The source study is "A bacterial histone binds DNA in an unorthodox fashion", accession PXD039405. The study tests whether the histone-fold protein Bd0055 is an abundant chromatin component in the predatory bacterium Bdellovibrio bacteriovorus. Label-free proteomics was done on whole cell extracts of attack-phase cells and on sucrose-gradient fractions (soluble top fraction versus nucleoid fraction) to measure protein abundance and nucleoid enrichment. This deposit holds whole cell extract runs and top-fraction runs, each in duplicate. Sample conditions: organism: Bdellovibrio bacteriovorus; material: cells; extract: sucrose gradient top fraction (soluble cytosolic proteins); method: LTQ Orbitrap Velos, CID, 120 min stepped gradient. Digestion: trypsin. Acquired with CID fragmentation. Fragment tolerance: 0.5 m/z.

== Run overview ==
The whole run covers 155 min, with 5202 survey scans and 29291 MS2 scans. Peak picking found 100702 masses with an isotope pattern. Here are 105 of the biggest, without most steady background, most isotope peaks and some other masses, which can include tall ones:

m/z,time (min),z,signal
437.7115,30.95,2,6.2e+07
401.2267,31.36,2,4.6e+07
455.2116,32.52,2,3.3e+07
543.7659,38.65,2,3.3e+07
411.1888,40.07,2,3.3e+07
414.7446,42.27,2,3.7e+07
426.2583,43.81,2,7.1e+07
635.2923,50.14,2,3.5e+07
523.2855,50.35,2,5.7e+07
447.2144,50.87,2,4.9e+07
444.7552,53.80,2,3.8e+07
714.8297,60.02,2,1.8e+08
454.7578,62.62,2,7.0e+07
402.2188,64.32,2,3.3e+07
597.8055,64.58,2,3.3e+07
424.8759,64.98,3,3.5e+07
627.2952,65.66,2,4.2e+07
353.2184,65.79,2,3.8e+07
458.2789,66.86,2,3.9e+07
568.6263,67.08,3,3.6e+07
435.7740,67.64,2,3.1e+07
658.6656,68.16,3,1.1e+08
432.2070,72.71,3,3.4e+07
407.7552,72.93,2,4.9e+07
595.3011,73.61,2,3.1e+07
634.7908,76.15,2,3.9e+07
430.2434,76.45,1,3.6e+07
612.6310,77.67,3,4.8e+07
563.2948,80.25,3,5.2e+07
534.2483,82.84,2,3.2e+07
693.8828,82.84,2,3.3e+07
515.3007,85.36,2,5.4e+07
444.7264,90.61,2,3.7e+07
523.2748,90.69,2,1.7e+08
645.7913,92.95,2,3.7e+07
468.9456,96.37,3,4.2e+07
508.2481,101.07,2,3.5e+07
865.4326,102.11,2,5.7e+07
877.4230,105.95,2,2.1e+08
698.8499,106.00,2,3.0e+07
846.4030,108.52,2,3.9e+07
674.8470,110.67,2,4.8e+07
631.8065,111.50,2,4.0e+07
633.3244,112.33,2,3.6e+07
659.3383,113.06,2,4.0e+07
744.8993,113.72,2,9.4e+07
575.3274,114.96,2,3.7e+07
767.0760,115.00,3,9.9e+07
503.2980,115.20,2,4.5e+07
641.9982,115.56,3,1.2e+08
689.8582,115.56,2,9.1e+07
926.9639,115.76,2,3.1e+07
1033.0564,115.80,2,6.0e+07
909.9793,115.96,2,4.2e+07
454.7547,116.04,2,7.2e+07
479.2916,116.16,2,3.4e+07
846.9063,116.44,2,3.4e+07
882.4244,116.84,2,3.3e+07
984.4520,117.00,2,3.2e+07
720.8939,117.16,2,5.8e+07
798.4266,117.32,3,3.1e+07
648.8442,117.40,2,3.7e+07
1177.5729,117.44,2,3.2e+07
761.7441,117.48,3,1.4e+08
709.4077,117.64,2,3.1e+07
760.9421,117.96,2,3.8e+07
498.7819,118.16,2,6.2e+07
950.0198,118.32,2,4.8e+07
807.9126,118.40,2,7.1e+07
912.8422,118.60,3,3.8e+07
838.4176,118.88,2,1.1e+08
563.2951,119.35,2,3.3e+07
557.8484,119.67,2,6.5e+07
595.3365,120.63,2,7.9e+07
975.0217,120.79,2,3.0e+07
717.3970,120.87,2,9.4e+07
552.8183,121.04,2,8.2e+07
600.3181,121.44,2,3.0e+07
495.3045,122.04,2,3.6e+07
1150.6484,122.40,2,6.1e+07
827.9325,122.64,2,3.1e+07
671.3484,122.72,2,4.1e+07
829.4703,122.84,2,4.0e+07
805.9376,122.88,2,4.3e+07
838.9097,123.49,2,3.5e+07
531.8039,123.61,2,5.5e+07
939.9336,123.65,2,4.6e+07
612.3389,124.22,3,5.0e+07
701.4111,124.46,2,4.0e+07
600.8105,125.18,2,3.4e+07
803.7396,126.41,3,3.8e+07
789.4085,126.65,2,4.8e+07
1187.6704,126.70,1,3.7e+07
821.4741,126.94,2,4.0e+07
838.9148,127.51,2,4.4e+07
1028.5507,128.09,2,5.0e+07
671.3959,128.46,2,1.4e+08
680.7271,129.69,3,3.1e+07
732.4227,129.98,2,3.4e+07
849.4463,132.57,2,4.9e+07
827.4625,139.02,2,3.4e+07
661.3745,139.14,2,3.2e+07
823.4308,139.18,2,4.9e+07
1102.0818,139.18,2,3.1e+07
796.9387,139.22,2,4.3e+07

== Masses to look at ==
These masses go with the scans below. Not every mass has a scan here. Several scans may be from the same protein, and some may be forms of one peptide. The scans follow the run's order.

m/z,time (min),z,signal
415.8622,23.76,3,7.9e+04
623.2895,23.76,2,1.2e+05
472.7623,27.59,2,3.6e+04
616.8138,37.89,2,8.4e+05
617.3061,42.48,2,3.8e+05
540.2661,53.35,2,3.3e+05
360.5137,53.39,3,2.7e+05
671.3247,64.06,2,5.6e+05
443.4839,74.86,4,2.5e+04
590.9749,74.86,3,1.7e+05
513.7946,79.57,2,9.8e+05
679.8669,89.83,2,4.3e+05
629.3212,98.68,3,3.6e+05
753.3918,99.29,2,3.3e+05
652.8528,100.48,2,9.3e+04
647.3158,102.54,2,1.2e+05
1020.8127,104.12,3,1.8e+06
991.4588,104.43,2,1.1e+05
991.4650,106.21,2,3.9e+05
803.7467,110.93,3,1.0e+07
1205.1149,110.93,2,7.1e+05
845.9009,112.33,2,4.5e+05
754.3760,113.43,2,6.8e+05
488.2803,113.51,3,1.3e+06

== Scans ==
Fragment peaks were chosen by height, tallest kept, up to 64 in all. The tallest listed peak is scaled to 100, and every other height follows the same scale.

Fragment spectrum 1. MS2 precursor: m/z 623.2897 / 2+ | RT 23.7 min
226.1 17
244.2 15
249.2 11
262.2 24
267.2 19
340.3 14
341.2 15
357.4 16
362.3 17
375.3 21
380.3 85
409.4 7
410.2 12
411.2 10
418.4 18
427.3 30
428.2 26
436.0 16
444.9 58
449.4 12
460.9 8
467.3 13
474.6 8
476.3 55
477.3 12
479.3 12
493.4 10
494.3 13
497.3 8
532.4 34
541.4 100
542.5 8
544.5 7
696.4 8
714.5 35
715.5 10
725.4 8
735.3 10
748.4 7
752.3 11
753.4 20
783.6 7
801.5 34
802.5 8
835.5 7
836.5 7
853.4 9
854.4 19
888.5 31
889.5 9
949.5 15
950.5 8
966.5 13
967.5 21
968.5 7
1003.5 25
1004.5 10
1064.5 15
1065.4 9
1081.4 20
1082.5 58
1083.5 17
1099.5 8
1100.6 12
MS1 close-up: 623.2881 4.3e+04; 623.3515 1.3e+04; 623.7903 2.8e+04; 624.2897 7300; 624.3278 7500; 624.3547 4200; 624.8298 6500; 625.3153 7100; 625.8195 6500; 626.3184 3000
Putative IDs:
#1 QNDSSTHTLDK (99%)
What each peak is: 226.1 is b_2-NH3; 244.2 is y_2-H2O; 262.2 is y_2; 340.3 is b_3-H2O; 341.2 is b_3-NH3; 375.3 is y_3; 427.3 is b_4-H2O; 444.9 is y_8(2+); 476.3 is y_4; 477.3 is y_4 isotope; 532.4 is b_5; 696.4 is y_6-H2O; 714.5 is y_6; 715.5 is y_6 isotope; 752.3 is b_7-H2O; 753.4 is b_7-NH3; 783.6 is y_7-H2O; 801.5 is y_7; 802.5 is y_7 isotope; 853.4 is b_8-H2O; 854.4 is b_8-NH3; 888.5 is y_8; 889.5 is y_8 isotope; 966.5 is b_9-H2O; 967.5 is b_9-NH3; 968.5 is b_9-NH3 isotope; 1003.5 is y_9; 1004.5 is y_9 isotope; 1081.4 is b_10-H2O; 1082.5 is b_10-NH3; 1083.5 is b_10-NH3 isotope; 1099.5 is b_10

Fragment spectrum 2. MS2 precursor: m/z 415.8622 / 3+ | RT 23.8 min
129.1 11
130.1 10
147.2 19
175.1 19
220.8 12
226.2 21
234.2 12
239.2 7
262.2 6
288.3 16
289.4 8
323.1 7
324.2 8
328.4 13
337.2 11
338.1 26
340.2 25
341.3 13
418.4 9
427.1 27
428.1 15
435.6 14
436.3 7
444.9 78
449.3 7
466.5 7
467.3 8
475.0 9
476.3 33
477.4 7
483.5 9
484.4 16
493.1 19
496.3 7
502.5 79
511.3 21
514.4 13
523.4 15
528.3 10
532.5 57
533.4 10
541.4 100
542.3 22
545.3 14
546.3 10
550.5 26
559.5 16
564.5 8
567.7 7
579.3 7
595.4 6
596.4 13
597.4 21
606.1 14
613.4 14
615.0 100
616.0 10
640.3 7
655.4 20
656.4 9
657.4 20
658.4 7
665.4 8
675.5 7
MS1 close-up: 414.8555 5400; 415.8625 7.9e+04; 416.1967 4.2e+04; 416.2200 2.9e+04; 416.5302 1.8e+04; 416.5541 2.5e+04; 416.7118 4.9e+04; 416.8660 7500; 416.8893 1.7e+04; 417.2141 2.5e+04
The same neutral mass as scan 1, at another charge and at about the same time. Recurring here: scan 1's b_5, y_2, y_4 and y_8(2+).
Putative IDs:
#1 QNDSSTHTLDK (99%)
What each peak is: 129.1 is y_1-H2O; 147.2 is y_1; 226.2 is b_2-NH3; 262.2 is y_2; 340.2 is b_3-H2O; 444.9 is y_8(2+); 476.3 is y_4; 477.4 is y_4 isotope; 502.5 is y_9(2+); 532.5 is b_5; 533.4 is b_5 isotope; 541.4 is b_10-H2O(2+); 550.5 is b_10(2+) or y_10-H2O(2+); 559.5 is y_10(2+); 595.4 is y_5-H2O; 613.4 is y_5

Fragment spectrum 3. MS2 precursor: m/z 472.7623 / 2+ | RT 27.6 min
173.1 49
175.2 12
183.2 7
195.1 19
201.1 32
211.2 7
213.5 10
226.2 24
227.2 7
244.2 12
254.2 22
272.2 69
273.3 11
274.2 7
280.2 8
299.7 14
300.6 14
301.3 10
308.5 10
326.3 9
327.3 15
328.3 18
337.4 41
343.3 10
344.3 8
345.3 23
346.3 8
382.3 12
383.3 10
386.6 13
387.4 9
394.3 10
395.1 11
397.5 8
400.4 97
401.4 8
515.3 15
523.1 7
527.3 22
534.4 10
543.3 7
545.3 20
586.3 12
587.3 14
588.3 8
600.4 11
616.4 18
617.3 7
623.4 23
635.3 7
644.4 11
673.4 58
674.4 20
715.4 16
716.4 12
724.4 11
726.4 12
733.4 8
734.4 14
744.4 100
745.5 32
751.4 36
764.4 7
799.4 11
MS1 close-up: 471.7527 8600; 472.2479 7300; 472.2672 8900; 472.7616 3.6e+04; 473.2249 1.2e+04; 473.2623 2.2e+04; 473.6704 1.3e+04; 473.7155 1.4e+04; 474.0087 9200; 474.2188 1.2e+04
Putative IDs:
#1 SLAGTDPRK (80%)
What each peak is: 173.1 is a_2; 183.2 is b_2-H2O; 201.1 is b_2; 244.2 is a_3; 254.2 is b_3-H2O; 272.2 is b_3; 337.4 is y_6(2+); 400.4 is y_3; 401.4 is y_3 isotope; 515.3 is y_4; 527.3 is b_6-H2O; 545.3 is b_6; 616.4 is y_5; 617.3 is y_5 isotope; 673.4 is y_6; 674.4 is y_6 isotope; 726.4 is y_7-H2O; 744.4 is y_7; 745.5 is y_7 isotope

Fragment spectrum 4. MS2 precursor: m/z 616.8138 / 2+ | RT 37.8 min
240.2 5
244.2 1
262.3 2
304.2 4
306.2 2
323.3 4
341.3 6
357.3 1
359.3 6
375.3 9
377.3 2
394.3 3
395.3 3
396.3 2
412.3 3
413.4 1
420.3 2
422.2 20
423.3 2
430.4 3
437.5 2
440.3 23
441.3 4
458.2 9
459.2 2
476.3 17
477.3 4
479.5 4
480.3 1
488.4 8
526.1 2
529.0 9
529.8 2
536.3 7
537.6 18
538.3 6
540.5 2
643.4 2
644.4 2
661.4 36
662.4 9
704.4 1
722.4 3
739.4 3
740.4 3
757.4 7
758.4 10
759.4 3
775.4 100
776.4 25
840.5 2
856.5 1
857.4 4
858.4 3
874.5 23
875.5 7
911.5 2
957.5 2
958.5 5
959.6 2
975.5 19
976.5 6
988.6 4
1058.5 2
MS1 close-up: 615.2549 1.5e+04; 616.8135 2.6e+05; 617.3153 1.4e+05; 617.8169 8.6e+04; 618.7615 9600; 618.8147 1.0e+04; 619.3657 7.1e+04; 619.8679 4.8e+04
Putative IDs:
#1 GTVTVNGQTAER (99%)
What each peak is: 240.2 is b_3-H2O; 304.2 is y_2; 341.3 is b_4-H2O; 359.3 is b_4; 375.3 is y_3; 430.4 is a_5; 440.3 is b_5-H2O; 458.2 is b_5 or y_4-H2O; 476.3 is y_4; 477.3 is y_4 isotope; 488.4 is y_9(2+); 529.0 is y_10-H2O(2+); 643.4 is y_6-H2O; 661.4 is y_6; 662.4 is y_6 isotope; 739.4 is b_8-H2O; 740.4 is b_8-NH3; 758.4 is y_7-NH3; 759.4 is y_7-NH3 isotope; 775.4 is y_7; 776.4 is y_7 isotope; 840.5 is b_9-H2O; 857.4 is y_8-NH3; 858.4 is b_9; 874.5 is y_8; 875.5 is y_8 isotope; 911.5 is b_10-H2O; 958.5 is y_9-NH3; 959.6 is y_9-NH3 isotope; 975.5 is y_9; 976.5 is y_9 isotope; 1058.5 is b_11

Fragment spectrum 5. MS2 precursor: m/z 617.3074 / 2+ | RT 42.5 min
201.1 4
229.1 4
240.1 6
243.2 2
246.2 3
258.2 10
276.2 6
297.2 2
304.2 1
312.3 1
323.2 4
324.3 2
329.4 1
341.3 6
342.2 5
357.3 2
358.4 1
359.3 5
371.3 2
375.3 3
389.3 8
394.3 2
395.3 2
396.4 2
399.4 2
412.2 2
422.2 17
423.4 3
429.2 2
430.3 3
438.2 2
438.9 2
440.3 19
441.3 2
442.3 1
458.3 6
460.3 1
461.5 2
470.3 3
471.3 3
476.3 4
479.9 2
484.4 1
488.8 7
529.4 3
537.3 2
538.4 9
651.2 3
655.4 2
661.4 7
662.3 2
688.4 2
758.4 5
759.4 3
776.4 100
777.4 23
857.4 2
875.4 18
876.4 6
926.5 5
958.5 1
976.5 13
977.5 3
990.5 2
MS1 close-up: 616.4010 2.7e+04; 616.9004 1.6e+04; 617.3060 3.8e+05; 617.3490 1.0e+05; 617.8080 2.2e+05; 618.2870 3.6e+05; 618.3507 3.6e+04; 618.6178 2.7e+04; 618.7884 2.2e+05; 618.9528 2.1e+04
Against scan 4, this peptide measures about 0.99 Da heavier. Shared peaks include that scan's b_4, y_2, y_3, y_4, y_6 and y_9(2+).
Putative IDs:
#1 GTVTVN[Deamidated]GQTAER (95%)
What each peak is: 240.1 is b_3-H2O; 258.2 is b_3; 304.2 is y_2; 341.3 is b_4-H2O; 359.3 is b_4; 375.3 is y_3; 430.3 is a_5; 438.2 is y_8(2+); 440.3 is b_5-H2O; 441.3 is b_5-H2O isotope; 476.3 is y_4; 488.8 is y_9(2+); 538.4 is y_10(2+); 661.4 is y_6; 662.3 is y_6 isotope; 776.4 is y_7; 777.4 is y_7 isotope; 857.4 is y_8-H2O; 875.4 is y_8; 876.4 is y_8 isotope; 976.5 is y_9; 977.5 is y_9 isotope

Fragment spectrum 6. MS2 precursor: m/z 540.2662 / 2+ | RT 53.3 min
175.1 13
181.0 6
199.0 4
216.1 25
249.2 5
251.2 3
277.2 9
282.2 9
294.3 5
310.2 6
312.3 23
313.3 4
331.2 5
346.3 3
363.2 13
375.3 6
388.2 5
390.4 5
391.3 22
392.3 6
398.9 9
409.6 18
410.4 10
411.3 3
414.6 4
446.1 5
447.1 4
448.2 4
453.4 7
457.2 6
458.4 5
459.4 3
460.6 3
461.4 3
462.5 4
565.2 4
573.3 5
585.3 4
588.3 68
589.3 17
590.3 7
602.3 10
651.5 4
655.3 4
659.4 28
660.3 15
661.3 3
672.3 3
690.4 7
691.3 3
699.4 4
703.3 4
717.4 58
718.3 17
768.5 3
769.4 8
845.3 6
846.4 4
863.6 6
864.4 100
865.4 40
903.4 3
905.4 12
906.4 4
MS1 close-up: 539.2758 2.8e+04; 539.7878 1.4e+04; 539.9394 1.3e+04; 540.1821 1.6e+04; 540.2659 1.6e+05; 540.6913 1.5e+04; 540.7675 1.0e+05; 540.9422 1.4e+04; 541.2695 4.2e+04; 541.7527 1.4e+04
Putative IDs:
#1 SQFEYIHR (99%)
What each peak is: 175.1 is y_1; 199.0 is b_2-NH3; 216.1 is b_2; 312.3 is y_2; 363.2 is b_3; 588.3 is y_4; 589.3 is y_4 isotope; 655.3 is b_5; 699.4 is y_5-H2O; 717.4 is y_5; 718.3 is y_5 isotope; 768.5 is b_6; 864.4 is y_6; 865.4 is y_6 isotope; 905.4 is b_7; 906.4 is b_7 isotope

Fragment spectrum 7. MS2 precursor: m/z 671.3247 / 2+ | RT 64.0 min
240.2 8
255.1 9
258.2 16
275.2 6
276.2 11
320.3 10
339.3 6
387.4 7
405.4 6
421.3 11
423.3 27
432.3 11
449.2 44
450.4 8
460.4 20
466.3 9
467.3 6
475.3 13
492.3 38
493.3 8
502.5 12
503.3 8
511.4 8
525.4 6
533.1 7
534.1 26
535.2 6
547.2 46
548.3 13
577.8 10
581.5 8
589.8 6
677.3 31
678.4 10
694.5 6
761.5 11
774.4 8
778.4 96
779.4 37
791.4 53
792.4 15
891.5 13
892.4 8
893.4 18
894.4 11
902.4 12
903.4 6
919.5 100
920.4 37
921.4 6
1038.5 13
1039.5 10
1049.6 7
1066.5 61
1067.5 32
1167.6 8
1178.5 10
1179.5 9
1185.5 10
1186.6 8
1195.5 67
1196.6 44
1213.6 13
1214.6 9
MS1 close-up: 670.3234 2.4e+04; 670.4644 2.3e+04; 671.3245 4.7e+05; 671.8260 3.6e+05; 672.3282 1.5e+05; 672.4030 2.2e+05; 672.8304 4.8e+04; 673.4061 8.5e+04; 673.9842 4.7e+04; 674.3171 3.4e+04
Putative IDs:
#1 RYEDLNQFEK (99%)
What each peak is: 258.2 is y_2-H2O; 276.2 is y_2; 339.3 is b_5(2+); 421.3 is a_3; 423.3 is y_3; 432.3 is b_3-NH3; 449.2 is b_3; 450.4 is b_3 isotope; 460.4 is b_7(2+); 547.2 is b_4-NH3; 548.3 is b_4-NH3 isotope; 677.3 is b_5; 678.4 is b_5 isotope; 761.5 is y_6-NH3; 774.4 is b_6-NH3; 778.4 is y_6; 779.4 is y_6 isotope; 791.4 is b_6; 792.4 is b_6 isotope; 893.4 is y_7; 894.4 is y_7 isotope; 902.4 is b_7-NH3; 903.4 is b_7-NH3 isotope; 919.5 is b_7; 920.4 is b_7 isotope; 1038.5 is a_8; 1049.6 is b_8-NH3; 1066.5 is b_8; 1067.5 is b_8 isotope; 1178.5 is b_9-NH3; 1179.5 is b_9-NH3 isotope; 1185.5 is y_9; 1186.6 is y_9 isotope; 1195.5 is b_9; 1196.6 is b_9 isotope

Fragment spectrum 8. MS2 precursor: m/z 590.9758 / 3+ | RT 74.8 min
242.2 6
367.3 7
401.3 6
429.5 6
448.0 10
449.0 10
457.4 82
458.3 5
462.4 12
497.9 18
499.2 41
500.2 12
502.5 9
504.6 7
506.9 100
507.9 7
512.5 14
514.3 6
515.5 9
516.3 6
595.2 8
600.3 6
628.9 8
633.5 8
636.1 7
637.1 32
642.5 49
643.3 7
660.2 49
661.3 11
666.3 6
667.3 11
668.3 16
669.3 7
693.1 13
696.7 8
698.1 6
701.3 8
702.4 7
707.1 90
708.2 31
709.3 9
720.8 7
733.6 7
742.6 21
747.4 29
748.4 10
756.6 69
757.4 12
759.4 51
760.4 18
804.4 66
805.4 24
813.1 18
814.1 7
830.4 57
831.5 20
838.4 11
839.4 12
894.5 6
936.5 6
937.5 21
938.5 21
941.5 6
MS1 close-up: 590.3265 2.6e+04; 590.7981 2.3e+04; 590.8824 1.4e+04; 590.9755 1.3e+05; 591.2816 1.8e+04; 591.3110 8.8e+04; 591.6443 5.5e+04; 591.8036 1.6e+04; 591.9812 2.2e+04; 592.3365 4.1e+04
Putative IDs:
#1 RINDTFGHAVGDEVIK (99%)
What each peak is: 367.3 is b_3-NH3; 462.4 is b_8-H2O(2+); 497.9 is b_9-H2O(2+); 499.2 is b_4; 500.2 is b_4 isotope; 506.9 is b_9(2+); 600.3 is b_5; 637.1 is y_12(2+); 642.5 is b_12(2+); 660.2 is y_6; 661.3 is y_6 isotope; 707.1 is b_13(2+); 747.4 is b_6 or b_14-H2O(2+); 756.6 is b_14(2+); 759.4 is y_7; 760.4 is y_7 isotope; 804.4 is b_7; 805.4 is b_7 isotope; 813.1 is b_15(2+); 830.4 is y_8; 831.5 is y_8 isotope; 941.5 is b_8

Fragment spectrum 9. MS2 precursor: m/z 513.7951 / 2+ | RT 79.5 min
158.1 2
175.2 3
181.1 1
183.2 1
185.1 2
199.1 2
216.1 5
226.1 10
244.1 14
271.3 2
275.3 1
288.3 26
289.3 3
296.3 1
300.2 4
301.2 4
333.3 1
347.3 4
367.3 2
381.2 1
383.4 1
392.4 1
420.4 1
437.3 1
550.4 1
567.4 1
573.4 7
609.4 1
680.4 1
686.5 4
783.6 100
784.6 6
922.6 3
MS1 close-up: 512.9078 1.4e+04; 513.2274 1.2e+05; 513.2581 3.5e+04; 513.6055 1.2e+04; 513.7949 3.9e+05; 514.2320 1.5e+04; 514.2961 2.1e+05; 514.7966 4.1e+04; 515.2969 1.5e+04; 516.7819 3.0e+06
Putative IDs:
#1 NEPLLLAEK (99%)
What each peak is: 216.1 is a_2; 226.1 is b_2-H2O; 244.1 is b_2; 347.3 is y_3; 573.4 is y_5; 680.4 is b_6; 686.5 is y_6; 783.6 is y_7; 784.6 is y_7 isotope

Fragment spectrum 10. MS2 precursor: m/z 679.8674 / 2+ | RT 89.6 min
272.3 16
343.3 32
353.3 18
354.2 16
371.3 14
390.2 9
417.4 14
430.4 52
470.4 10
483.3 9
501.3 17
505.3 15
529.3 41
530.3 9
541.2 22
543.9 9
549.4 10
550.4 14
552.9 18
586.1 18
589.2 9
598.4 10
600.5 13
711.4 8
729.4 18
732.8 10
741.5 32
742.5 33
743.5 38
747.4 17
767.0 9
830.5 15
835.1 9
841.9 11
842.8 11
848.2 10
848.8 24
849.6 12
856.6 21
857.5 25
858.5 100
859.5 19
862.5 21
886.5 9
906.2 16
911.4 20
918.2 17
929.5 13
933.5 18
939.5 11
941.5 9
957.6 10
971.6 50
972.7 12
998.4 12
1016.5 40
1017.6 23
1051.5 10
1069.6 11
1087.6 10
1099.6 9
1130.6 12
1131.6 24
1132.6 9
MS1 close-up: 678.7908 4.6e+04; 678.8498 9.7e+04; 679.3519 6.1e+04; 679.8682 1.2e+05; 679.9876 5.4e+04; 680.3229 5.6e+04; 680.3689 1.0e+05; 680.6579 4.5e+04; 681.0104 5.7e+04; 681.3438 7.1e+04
Putative IDs:
#1 TSAQLDLTVSAPR (99%)
What each peak is: 272.3 is y_2; 343.3 is y_3; 371.3 is b_4-NH3; 430.4 is y_4; 483.3 is b_5-H2O; 501.3 is b_5; 529.3 is y_5; 530.3 is y_5 isotope; 550.4 is y_10(2+); 586.1 is y_11(2+); 598.4 is b_6-H2O; 711.4 is b_7-H2O; 729.4 is b_7; 743.5 is y_7; 830.5 is b_8; 858.5 is y_8; 859.5 is y_8 isotope; 929.5 is b_9; 971.6 is y_9; 972.7 is y_9 isotope; 1016.5 is b_10; 1017.6 is b_10 isotope; 1069.6 is b_11-H2O; 1087.6 is b_11; 1099.6 is y_10

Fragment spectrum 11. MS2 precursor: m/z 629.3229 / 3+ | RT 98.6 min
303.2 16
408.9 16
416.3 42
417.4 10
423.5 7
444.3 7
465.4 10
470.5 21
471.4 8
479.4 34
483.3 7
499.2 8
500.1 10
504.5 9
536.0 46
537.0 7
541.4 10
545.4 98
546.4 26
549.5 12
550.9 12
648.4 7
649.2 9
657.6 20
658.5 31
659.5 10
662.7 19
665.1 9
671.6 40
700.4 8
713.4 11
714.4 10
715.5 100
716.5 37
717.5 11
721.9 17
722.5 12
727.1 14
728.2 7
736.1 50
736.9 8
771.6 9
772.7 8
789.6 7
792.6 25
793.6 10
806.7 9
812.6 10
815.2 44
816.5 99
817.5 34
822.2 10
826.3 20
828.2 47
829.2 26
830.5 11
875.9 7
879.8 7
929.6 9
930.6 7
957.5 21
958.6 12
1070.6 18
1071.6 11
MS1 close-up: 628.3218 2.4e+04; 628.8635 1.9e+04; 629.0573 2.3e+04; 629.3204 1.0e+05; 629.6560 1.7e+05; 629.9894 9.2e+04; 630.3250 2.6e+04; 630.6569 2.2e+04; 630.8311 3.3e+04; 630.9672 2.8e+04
Putative IDs:
#1 AGEWNRDQITGIELAGR (99%)
What each peak is: 303.2 is y_3; 408.9 is y_8(2+); 416.3 is y_4; 417.4 is y_4 isotope; 444.3 is b_4; 465.4 is y_9(2+); 470.5 is b_8-H2O(2+); 479.4 is b_8(2+); 536.0 is b_9(2+); 545.4 is y_5; 546.4 is y_5 isotope; 658.5 is y_6; 659.5 is y_6 isotope; 665.1 is y_12(2+); 671.6 is b_12(2+); 715.5 is y_7; 716.5 is y_7 isotope; 721.9 is y_13(2+); 727.1 is b_13-H2O(2+); 736.1 is b_13(2+); 792.6 is b_14(2+); 815.2 is y_14(2+); 816.5 is y_8; 817.5 is y_8 isotope; 828.2 is b_15(2+); 879.8 is y_15(2+); 929.6 is y_9; 930.6 is y_9 isotope; 957.5 is b_8; 958.6 is b_8 isotope; 1070.6 is b_9; 1071.6 is b_9 isotope

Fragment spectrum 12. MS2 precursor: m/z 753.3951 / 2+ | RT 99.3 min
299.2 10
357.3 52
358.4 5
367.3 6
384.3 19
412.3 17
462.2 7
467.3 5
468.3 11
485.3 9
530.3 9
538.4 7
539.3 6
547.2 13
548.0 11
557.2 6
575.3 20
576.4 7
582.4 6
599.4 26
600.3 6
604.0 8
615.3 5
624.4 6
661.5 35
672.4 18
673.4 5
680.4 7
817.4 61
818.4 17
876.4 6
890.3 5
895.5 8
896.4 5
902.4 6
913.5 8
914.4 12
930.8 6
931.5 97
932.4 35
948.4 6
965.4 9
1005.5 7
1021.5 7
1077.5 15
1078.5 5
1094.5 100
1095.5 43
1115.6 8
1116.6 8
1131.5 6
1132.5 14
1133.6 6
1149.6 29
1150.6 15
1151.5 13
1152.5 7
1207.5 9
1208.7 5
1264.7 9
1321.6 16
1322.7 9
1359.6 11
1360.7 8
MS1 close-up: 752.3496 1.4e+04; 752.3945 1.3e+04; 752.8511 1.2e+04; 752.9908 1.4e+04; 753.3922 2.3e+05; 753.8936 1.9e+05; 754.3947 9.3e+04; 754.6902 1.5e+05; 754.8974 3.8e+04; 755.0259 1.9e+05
Putative IDs:
#1 ALGGLYNSMNQPLK (99%)
What each peak is: 299.2 is b_4; 357.3 is y_3; 358.4 is y_3 isotope; 384.3 is a_5; 412.3 is b_5; 467.3 is y_4-H2O; 468.3 is y_4-NH3; 485.3 is y_4; 557.2 is b_6-H2O; 575.3 is b_6; 576.4 is b_6 isotope; 582.4 is y_5-NH3; 599.4 is y_5; 600.3 is y_5 isotope; 661.5 is y_12(2+); 672.4 is b_7-NH3; 673.4 is b_7-NH3 isotope; 817.4 is y_7; 818.4 is y_7 isotope; 890.3 is b_9-NH3; 913.5 is y_8-H2O; 914.4 is y_8-NH3; 931.5 is y_8; 932.4 is y_8 isotope; 1021.5 is b_10; 1077.5 is y_9-NH3; 1078.5 is y_9-NH3 isotope; 1094.5 is y_9; 1095.5 is y_9 isotope; 1131.5 is b_11-H2O; 1132.5 is b_11-NH3; 1133.6 is b_11-NH3 isotope; 1149.6 is b_11; 1150.6 is b_11 isotope; 1207.5 is y_10; 1208.7 is y_10 isotope; 1264.7 is y_11; 1321.6 is y_12; 1322.7 is y_12 isotope; 1359.6 is b_13; 1360.7 is b_13 isotope

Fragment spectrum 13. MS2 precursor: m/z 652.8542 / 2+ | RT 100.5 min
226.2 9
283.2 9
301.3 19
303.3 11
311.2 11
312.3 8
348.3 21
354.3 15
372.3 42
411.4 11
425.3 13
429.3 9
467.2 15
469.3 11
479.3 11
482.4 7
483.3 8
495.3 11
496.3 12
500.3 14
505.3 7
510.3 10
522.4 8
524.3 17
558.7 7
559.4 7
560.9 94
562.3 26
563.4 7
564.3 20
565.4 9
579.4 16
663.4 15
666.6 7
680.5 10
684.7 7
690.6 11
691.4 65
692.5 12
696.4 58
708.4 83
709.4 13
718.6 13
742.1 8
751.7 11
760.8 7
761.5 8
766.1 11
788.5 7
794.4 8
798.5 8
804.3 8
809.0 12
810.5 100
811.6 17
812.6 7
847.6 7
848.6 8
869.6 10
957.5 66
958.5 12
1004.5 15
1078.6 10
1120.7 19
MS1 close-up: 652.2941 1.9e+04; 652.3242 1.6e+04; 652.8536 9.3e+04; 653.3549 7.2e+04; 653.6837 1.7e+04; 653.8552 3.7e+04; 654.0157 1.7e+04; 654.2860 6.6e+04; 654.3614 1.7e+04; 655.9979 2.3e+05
Putative IDs:
#1 ALYFNVPQAGPK (99%)
What each peak is: 226.2 is y_2-H2O; 283.2 is y_3-H2O; 301.3 is y_3; 348.3 is b_3; 354.3 is y_4-H2O; 372.3 is y_4; 467.2 is a_4; 479.3 is y_9(2+); 482.4 is y_5-H2O; 483.3 is y_5-NH3; 495.3 is b_4; 500.3 is y_5; 560.9 is y_10(2+); 691.4 is b_6-NH3; 692.5 is b_6-NH3 isotope; 696.4 is y_7; 708.4 is b_6; 709.4 is b_6 isotope; 788.5 is b_7-NH3; 810.5 is y_8; 811.6 is y_8 isotope; 957.5 is y_9; 958.5 is y_9 isotope; 1004.5 is b_9; 1120.7 is y_10

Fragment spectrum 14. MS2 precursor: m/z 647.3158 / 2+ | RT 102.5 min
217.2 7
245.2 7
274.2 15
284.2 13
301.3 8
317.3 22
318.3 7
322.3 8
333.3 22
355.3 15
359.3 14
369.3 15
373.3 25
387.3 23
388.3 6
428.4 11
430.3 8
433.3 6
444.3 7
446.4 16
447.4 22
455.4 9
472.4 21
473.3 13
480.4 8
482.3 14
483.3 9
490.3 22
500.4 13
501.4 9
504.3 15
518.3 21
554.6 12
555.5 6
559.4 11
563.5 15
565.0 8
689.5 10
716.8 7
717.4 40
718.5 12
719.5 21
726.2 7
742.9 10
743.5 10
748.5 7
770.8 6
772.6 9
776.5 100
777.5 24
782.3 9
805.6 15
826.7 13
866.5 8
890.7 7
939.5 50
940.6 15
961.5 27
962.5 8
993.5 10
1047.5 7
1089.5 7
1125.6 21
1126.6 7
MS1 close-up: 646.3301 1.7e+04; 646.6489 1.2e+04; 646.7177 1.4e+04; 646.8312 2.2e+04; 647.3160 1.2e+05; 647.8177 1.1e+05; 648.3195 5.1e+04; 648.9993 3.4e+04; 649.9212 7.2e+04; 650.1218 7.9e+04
Putative IDs:
#1 APWYGAAPFKGE (99%)
What each peak is: 333.3 is y_3; 355.3 is b_3; 480.4 is y_4; 490.3 is a_4; 500.4 is b_4-H2O; 518.3 is b_4; 563.5 is y_10(2+); 689.5 is a_7; 717.4 is b_7; 718.5 is b_7 isotope; 719.5 is y_7; 776.5 is y_8; 777.5 is y_8 isotope; 939.5 is y_9; 940.6 is y_9 isotope; 961.5 is b_9; 962.5 is b_9 isotope; 1089.5 is b_10; 1125.6 is y_10; 1126.6 is y_10 isotope

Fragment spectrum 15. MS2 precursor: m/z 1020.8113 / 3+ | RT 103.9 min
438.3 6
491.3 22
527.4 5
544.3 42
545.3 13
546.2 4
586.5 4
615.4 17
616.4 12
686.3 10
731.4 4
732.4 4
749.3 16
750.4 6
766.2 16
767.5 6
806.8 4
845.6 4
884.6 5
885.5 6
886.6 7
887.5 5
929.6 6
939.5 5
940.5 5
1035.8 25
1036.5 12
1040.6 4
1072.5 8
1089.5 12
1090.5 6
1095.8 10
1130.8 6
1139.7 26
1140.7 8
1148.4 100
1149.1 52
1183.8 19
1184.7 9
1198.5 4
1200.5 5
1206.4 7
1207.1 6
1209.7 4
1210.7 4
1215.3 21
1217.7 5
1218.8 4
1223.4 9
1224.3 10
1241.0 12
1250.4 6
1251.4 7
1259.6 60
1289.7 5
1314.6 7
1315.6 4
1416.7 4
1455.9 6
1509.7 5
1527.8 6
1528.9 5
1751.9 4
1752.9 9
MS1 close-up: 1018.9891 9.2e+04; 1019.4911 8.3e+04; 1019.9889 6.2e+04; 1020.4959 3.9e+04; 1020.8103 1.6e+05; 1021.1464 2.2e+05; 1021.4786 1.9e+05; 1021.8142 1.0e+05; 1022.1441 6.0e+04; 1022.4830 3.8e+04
Putative IDs:
#1 YNVGFNAPGAPEAGATNGYNNPPTAAPGNTR (99%)
What each peak is: 491.3 is y_10(2+); 544.3 is y_5; 545.3 is y_5 isotope; 615.4 is y_6; 686.3 is y_7; 749.3 is b_7-NH3; 766.2 is b_7; 884.6 is y_9; 1035.8 is y_21(2+); 1040.6 is b_21(2+); 1095.8 is y_11; 1148.4 is y_24(2+); 1183.8 is y_25(2+); 1200.5 is b_12-NH3; 1209.7 is y_12; 1217.7 is b_12; 1218.8 is b_12 isotope; 1223.4 is b_25(2+); 1241.0 is y_26(2+); 1416.7 is b_15

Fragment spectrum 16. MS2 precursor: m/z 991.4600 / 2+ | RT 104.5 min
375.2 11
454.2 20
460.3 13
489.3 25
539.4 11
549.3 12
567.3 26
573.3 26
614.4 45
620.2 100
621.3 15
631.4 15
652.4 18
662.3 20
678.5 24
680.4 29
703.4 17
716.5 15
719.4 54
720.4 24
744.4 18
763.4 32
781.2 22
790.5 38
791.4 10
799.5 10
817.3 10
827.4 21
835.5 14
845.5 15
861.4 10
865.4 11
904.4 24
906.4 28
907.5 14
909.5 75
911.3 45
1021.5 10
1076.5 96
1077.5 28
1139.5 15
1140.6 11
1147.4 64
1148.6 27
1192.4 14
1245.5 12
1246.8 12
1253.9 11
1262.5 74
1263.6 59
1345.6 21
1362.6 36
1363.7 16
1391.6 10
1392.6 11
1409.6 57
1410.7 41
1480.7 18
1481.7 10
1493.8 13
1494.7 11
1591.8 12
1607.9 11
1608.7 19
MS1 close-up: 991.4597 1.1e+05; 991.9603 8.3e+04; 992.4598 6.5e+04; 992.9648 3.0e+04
Putative IDs:
#1 IIM[Oxidation]QAFDADGNAVMNEAR (99%)
What each peak is: 375.2 is y_3; 489.3 is y_4; 573.3 is b_5; 620.2 is y_5; 621.3 is y_5 isotope; 703.4 is b_6-NH3; 719.4 is y_6; 720.4 is b_6; 790.5 is y_7; 791.4 is y_7 isotope; 817.3 is b_7-H2O; 835.5 is b_7; 904.4 is y_8; 906.4 is b_8; 907.5 is b_8 isotope; 1021.5 is b_9; 1076.5 is y_10; 1077.5 is y_10 isotope; 1147.4 is y_11; 1148.6 is y_11 isotope; 1192.4 is b_11; 1245.5 is b_12-H2O or y_12-NH3; 1262.5 is y_12; 1345.6 is b_13-NH3; 1362.6 is b_13; 1363.7 is b_13 isotope; 1391.6 is y_13-H2O; 1392.6 is y_13-NH3; 1409.6 is y_13; 1410.7 is y_13 isotope; 1480.7 is y_14; 1481.7 is y_14 isotope; 1493.8 is b_14; 1494.7 is b_14 isotope; 1608.7 is y_15

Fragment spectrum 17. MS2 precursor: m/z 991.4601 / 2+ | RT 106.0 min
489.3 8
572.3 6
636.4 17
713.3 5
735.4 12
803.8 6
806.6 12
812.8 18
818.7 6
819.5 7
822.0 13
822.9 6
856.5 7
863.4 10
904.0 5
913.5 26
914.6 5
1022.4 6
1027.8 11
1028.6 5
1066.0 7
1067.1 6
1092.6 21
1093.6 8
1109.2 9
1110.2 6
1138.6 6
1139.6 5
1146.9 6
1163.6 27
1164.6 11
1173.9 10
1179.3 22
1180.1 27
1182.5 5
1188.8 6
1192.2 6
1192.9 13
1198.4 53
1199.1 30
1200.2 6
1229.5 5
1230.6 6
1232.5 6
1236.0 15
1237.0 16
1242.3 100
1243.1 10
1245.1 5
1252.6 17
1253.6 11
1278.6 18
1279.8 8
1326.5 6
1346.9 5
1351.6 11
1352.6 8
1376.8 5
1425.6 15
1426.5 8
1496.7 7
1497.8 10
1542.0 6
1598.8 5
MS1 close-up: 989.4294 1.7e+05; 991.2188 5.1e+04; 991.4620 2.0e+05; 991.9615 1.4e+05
Putative IDs:
#1 IIMQAFDADGNAVM[Oxidation]NEAR (99%)
What each peak is: 489.3 is y_4; 636.4 is y_5; 713.3 is y_13(2+); 735.4 is y_6; 806.6 is y_7; 812.8 is y_15(2+); 819.5 is b_7; 1092.6 is y_10; 1093.6 is y_10 isotope; 1163.6 is y_11; 1164.6 is y_11 isotope; 1229.5 is b_12-H2O; 1230.6 is b_12-NH3; 1278.6 is y_12; 1279.8 is y_12 isotope; 1425.6 is y_13; 1426.5 is y_13 isotope; 1496.7 is y_14

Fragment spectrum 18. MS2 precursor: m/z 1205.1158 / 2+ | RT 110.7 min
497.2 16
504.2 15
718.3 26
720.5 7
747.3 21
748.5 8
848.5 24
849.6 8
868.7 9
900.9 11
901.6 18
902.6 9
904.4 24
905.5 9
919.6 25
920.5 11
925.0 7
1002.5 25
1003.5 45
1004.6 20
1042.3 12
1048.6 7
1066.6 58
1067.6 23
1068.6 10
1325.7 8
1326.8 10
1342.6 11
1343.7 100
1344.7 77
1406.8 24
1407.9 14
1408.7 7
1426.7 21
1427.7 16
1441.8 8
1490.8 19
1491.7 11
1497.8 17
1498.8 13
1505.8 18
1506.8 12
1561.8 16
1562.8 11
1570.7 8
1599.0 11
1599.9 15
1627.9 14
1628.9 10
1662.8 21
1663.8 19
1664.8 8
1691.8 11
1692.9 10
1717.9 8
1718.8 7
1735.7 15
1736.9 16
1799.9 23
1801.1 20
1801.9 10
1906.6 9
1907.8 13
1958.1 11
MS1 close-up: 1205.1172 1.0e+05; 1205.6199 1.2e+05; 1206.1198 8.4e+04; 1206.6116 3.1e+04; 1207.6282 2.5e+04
Putative IDs:
#1 AAAIAVIHTAM[Oxidation]PAGDVWTIDQNK (99%)
What each peak is: 497.2 is b_6; 504.2 is y_4; 718.3 is y_6; 848.5 is b_9; 849.6 is b_9 isotope; 901.6 is b_10-H2O; 902.6 is b_10-H2O isotope; 904.4 is y_7; 905.5 is y_7 isotope; 919.6 is b_10; 920.5 is b_10 isotope; 1003.5 is y_8; 1004.6 is y_8 isotope; 1042.3 is y_19(2+); 1048.6 is b_11-H2O; 1066.6 is b_11; 1067.6 is b_11 isotope; 1325.7 is y_12-H2O; 1343.7 is y_12; 1344.7 is y_12 isotope; 1406.8 is b_15; 1407.9 is b_15 isotope; 1490.8 is y_13; 1491.7 is y_13 isotope; 1505.8 is b_16; 1506.8 is b_16 isotope; 1561.8 is y_14; 1562.8 is y_14 isotope; 1662.8 is y_15; 1663.8 is y_15 isotope; 1691.8 is b_17; 1692.9 is b_17 isotope; 1799.9 is y_16; 1801.1 is y_16 isotope

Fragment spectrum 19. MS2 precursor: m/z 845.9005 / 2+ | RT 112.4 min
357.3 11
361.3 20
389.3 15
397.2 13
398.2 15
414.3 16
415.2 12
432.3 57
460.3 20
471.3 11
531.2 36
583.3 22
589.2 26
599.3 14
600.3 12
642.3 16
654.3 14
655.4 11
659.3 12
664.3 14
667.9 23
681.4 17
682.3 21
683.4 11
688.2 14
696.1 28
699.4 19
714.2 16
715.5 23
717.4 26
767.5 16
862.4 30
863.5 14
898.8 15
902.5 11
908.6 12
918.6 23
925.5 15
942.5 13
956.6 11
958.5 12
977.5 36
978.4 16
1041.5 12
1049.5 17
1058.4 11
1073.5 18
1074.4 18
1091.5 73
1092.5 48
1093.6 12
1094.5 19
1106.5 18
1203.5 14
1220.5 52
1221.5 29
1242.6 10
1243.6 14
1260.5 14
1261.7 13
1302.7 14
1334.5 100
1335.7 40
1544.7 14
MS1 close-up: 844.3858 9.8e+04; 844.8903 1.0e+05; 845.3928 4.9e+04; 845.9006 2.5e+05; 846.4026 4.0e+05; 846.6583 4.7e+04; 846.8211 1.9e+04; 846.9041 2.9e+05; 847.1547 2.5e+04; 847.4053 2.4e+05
Putative IDs:
#1 GSVINENDLC[Carbamidomethyl]EALEK (85%)
#2 GSVINENDLC[Carbamidomethyl]EAIEK (10%)
What each peak is, taking the likeliest candidate: 357.3 is b_4; 389.3 is y_3; 460.3 is y_4; 471.3 is b_5; 583.3 is b_6-NH3; 589.2 is y_5; 600.3 is b_6; 667.9 is y_11(2+); 714.2 is b_7; 862.4 is y_7; 863.5 is y_7 isotope; 925.5 is b_9-NH3; 942.5 is b_9; 977.5 is y_8; 978.4 is y_8 isotope; 1073.5 is y_9-H2O; 1091.5 is y_9; 1092.5 is y_9 isotope; 1203.5 is y_10-NH3 or a_11; 1220.5 is y_10; 1221.5 is y_10 isotope; 1334.5 is y_11; 1335.7 is y_11 isotope; 1544.7 is b_14

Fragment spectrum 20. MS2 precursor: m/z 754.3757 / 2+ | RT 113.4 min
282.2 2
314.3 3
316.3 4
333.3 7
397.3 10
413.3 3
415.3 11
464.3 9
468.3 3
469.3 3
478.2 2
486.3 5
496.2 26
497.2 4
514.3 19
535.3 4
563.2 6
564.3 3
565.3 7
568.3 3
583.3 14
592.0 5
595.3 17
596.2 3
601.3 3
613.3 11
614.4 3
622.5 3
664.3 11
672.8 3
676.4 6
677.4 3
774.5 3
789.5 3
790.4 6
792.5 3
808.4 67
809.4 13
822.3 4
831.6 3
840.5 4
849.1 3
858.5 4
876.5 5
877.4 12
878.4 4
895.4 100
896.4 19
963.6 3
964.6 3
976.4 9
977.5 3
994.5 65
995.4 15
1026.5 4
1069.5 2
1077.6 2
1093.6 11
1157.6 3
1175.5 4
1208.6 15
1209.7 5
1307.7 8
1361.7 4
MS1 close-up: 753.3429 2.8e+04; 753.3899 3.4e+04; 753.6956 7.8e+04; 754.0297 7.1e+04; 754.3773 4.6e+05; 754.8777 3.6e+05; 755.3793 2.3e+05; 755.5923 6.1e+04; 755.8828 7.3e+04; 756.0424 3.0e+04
Putative IDs:
#1 VTVDVVSGTWMGEK (99%)
What each peak is: 282.2 is b_3-H2O; 333.3 is y_3; 397.3 is b_4-H2O; 415.3 is b_4; 464.3 is y_4; 486.3 is a_5; 496.2 is b_5-H2O; 497.2 is b_5-H2O isotope; 514.3 is b_5; 595.3 is b_6-H2O; 596.2 is b_6-H2O isotope; 613.3 is b_6; 614.4 is b_6 isotope; 790.4 is y_7-H2O; 808.4 is y_7; 809.4 is y_7 isotope; 840.5 is b_9-H2O; 858.5 is b_9; 877.4 is y_8-H2O; 895.4 is y_8; 896.4 is y_8 isotope; 976.4 is y_9-H2O; 994.5 is y_9; 995.4 is y_9 isotope; 1026.5 is b_10-H2O; 1093.6 is y_10; 1157.6 is b_11-H2O; 1175.5 is b_11; 1208.6 is y_11; 1209.7 is y_11 isotope; 1307.7 is y_12; 1361.7 is b_13

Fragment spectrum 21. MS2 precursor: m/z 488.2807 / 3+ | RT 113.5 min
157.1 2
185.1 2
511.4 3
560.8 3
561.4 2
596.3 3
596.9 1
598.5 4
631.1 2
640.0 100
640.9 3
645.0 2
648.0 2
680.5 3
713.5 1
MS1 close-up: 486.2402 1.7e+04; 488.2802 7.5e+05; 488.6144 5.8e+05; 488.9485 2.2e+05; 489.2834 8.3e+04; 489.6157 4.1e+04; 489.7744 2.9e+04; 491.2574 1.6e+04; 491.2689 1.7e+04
Putative IDs: none found

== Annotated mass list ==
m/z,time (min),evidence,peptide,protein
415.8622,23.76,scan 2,QNDSSTHTLDK,Lipoprotein (Q6MLM6)
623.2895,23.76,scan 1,QNDSSTHTLDK,Lipoprotein (Q6MLM6)
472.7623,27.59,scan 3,SLAGTDPRK (uncertain),"diguanylate cyclase (Q6MGZ9), if the peptide is right"
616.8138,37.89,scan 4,GTVTVNGQTAER,Putative pirin-related protein (Q6MQZ2)
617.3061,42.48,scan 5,GTVTVN[Deamidated]GQTAER,Putative pirin-related protein (Q6MQZ2)
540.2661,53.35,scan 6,SQFEYIHR,serA
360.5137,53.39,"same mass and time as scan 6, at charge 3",SQFEYIHR,serA
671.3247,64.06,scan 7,RYEDLNQFEK,diguanylate cyclase (Q6MGZ9)
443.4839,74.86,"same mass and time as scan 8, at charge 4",RINDTFGHAVGDEVIK,diguanylate cyclase (Q6MGZ9)
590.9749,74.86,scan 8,RINDTFGHAVGDEVIK,diguanylate cyclase (Q6MGZ9)
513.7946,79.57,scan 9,NEPLLLAEK,diguanylate cyclase (Q6MGZ9)
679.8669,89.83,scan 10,TSAQLDLTVSAPR,Putative pirin-related protein (Q6MQZ2)
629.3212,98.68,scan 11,AGEWNRDQITGIELAGR,serA
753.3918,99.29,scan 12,ALGGLYNSMNQPLK,diguanylate cyclase (Q6MGZ9)
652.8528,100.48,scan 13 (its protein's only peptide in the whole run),ALYFNVPQAGPK,Uncharacterized protein (Q6MNY5) (rests on one peptide)
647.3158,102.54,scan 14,APWYGAAPFKGE,serA
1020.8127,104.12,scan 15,YNVGFNAPGAPEAGATNGYNNPPTAAPGNTR,pilA
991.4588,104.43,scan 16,IIM[Oxidation]QAFDADGNAVMNEAR,Lipoprotein (Q6MLM6)
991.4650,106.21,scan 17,IIMQAFDADGNAVM[Oxidation]NEAR,Lipoprotein (Q6MLM6)
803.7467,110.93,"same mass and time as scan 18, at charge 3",AAAIAVIHTAM[Oxidation]PAGDVWTIDQNK,pilA
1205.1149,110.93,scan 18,AAAIAVIHTAM[Oxidation]PAGDVWTIDQNK,pilA
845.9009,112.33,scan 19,GSVINENDLC[Carbamidomethyl]EALEK,serA
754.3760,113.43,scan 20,VTVDVVSGTWMGEK,Putative pirin-related protein (Q6MQZ2)
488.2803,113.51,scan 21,unknown,-

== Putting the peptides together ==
- Scans 1, 2, 16 and 17: 2 peptides of Lipoprotein (Bd1981, Q6MLM6). These scans cover residues 33-43 and 134-151 of its 160 residues.
- Scans 4, 5, 10 and 20: 3 peptides of Putative pirin-related protein (Bd0309, Q6MQZ2). These scans cover residues 149-162, 180-192 and 201-212 of its 274 residues.
- Scans 6, 11, 14 and 19: 4 peptides of Phosphoglycerate dehydrogenase (serA, Q6MN05). These scans cover residues 126-142, 216-223, 233-247 and 317-328 of its 328 residues.
- Scans 7, 8, 9 and 12: 4 peptides of diguanylate cyclase (Bd3766, Q6MGZ9). These scans cover residues 63-71, 236-245, 272-285 and 505-520 of its 627 residues. Scan 3 may belong here too.
- Scans 15 and 18: 2 peptides of Fimbrial protein pilA (pilA, Q6MNG6). These scans cover residues 85-115 and 158-180 of its 190 residues.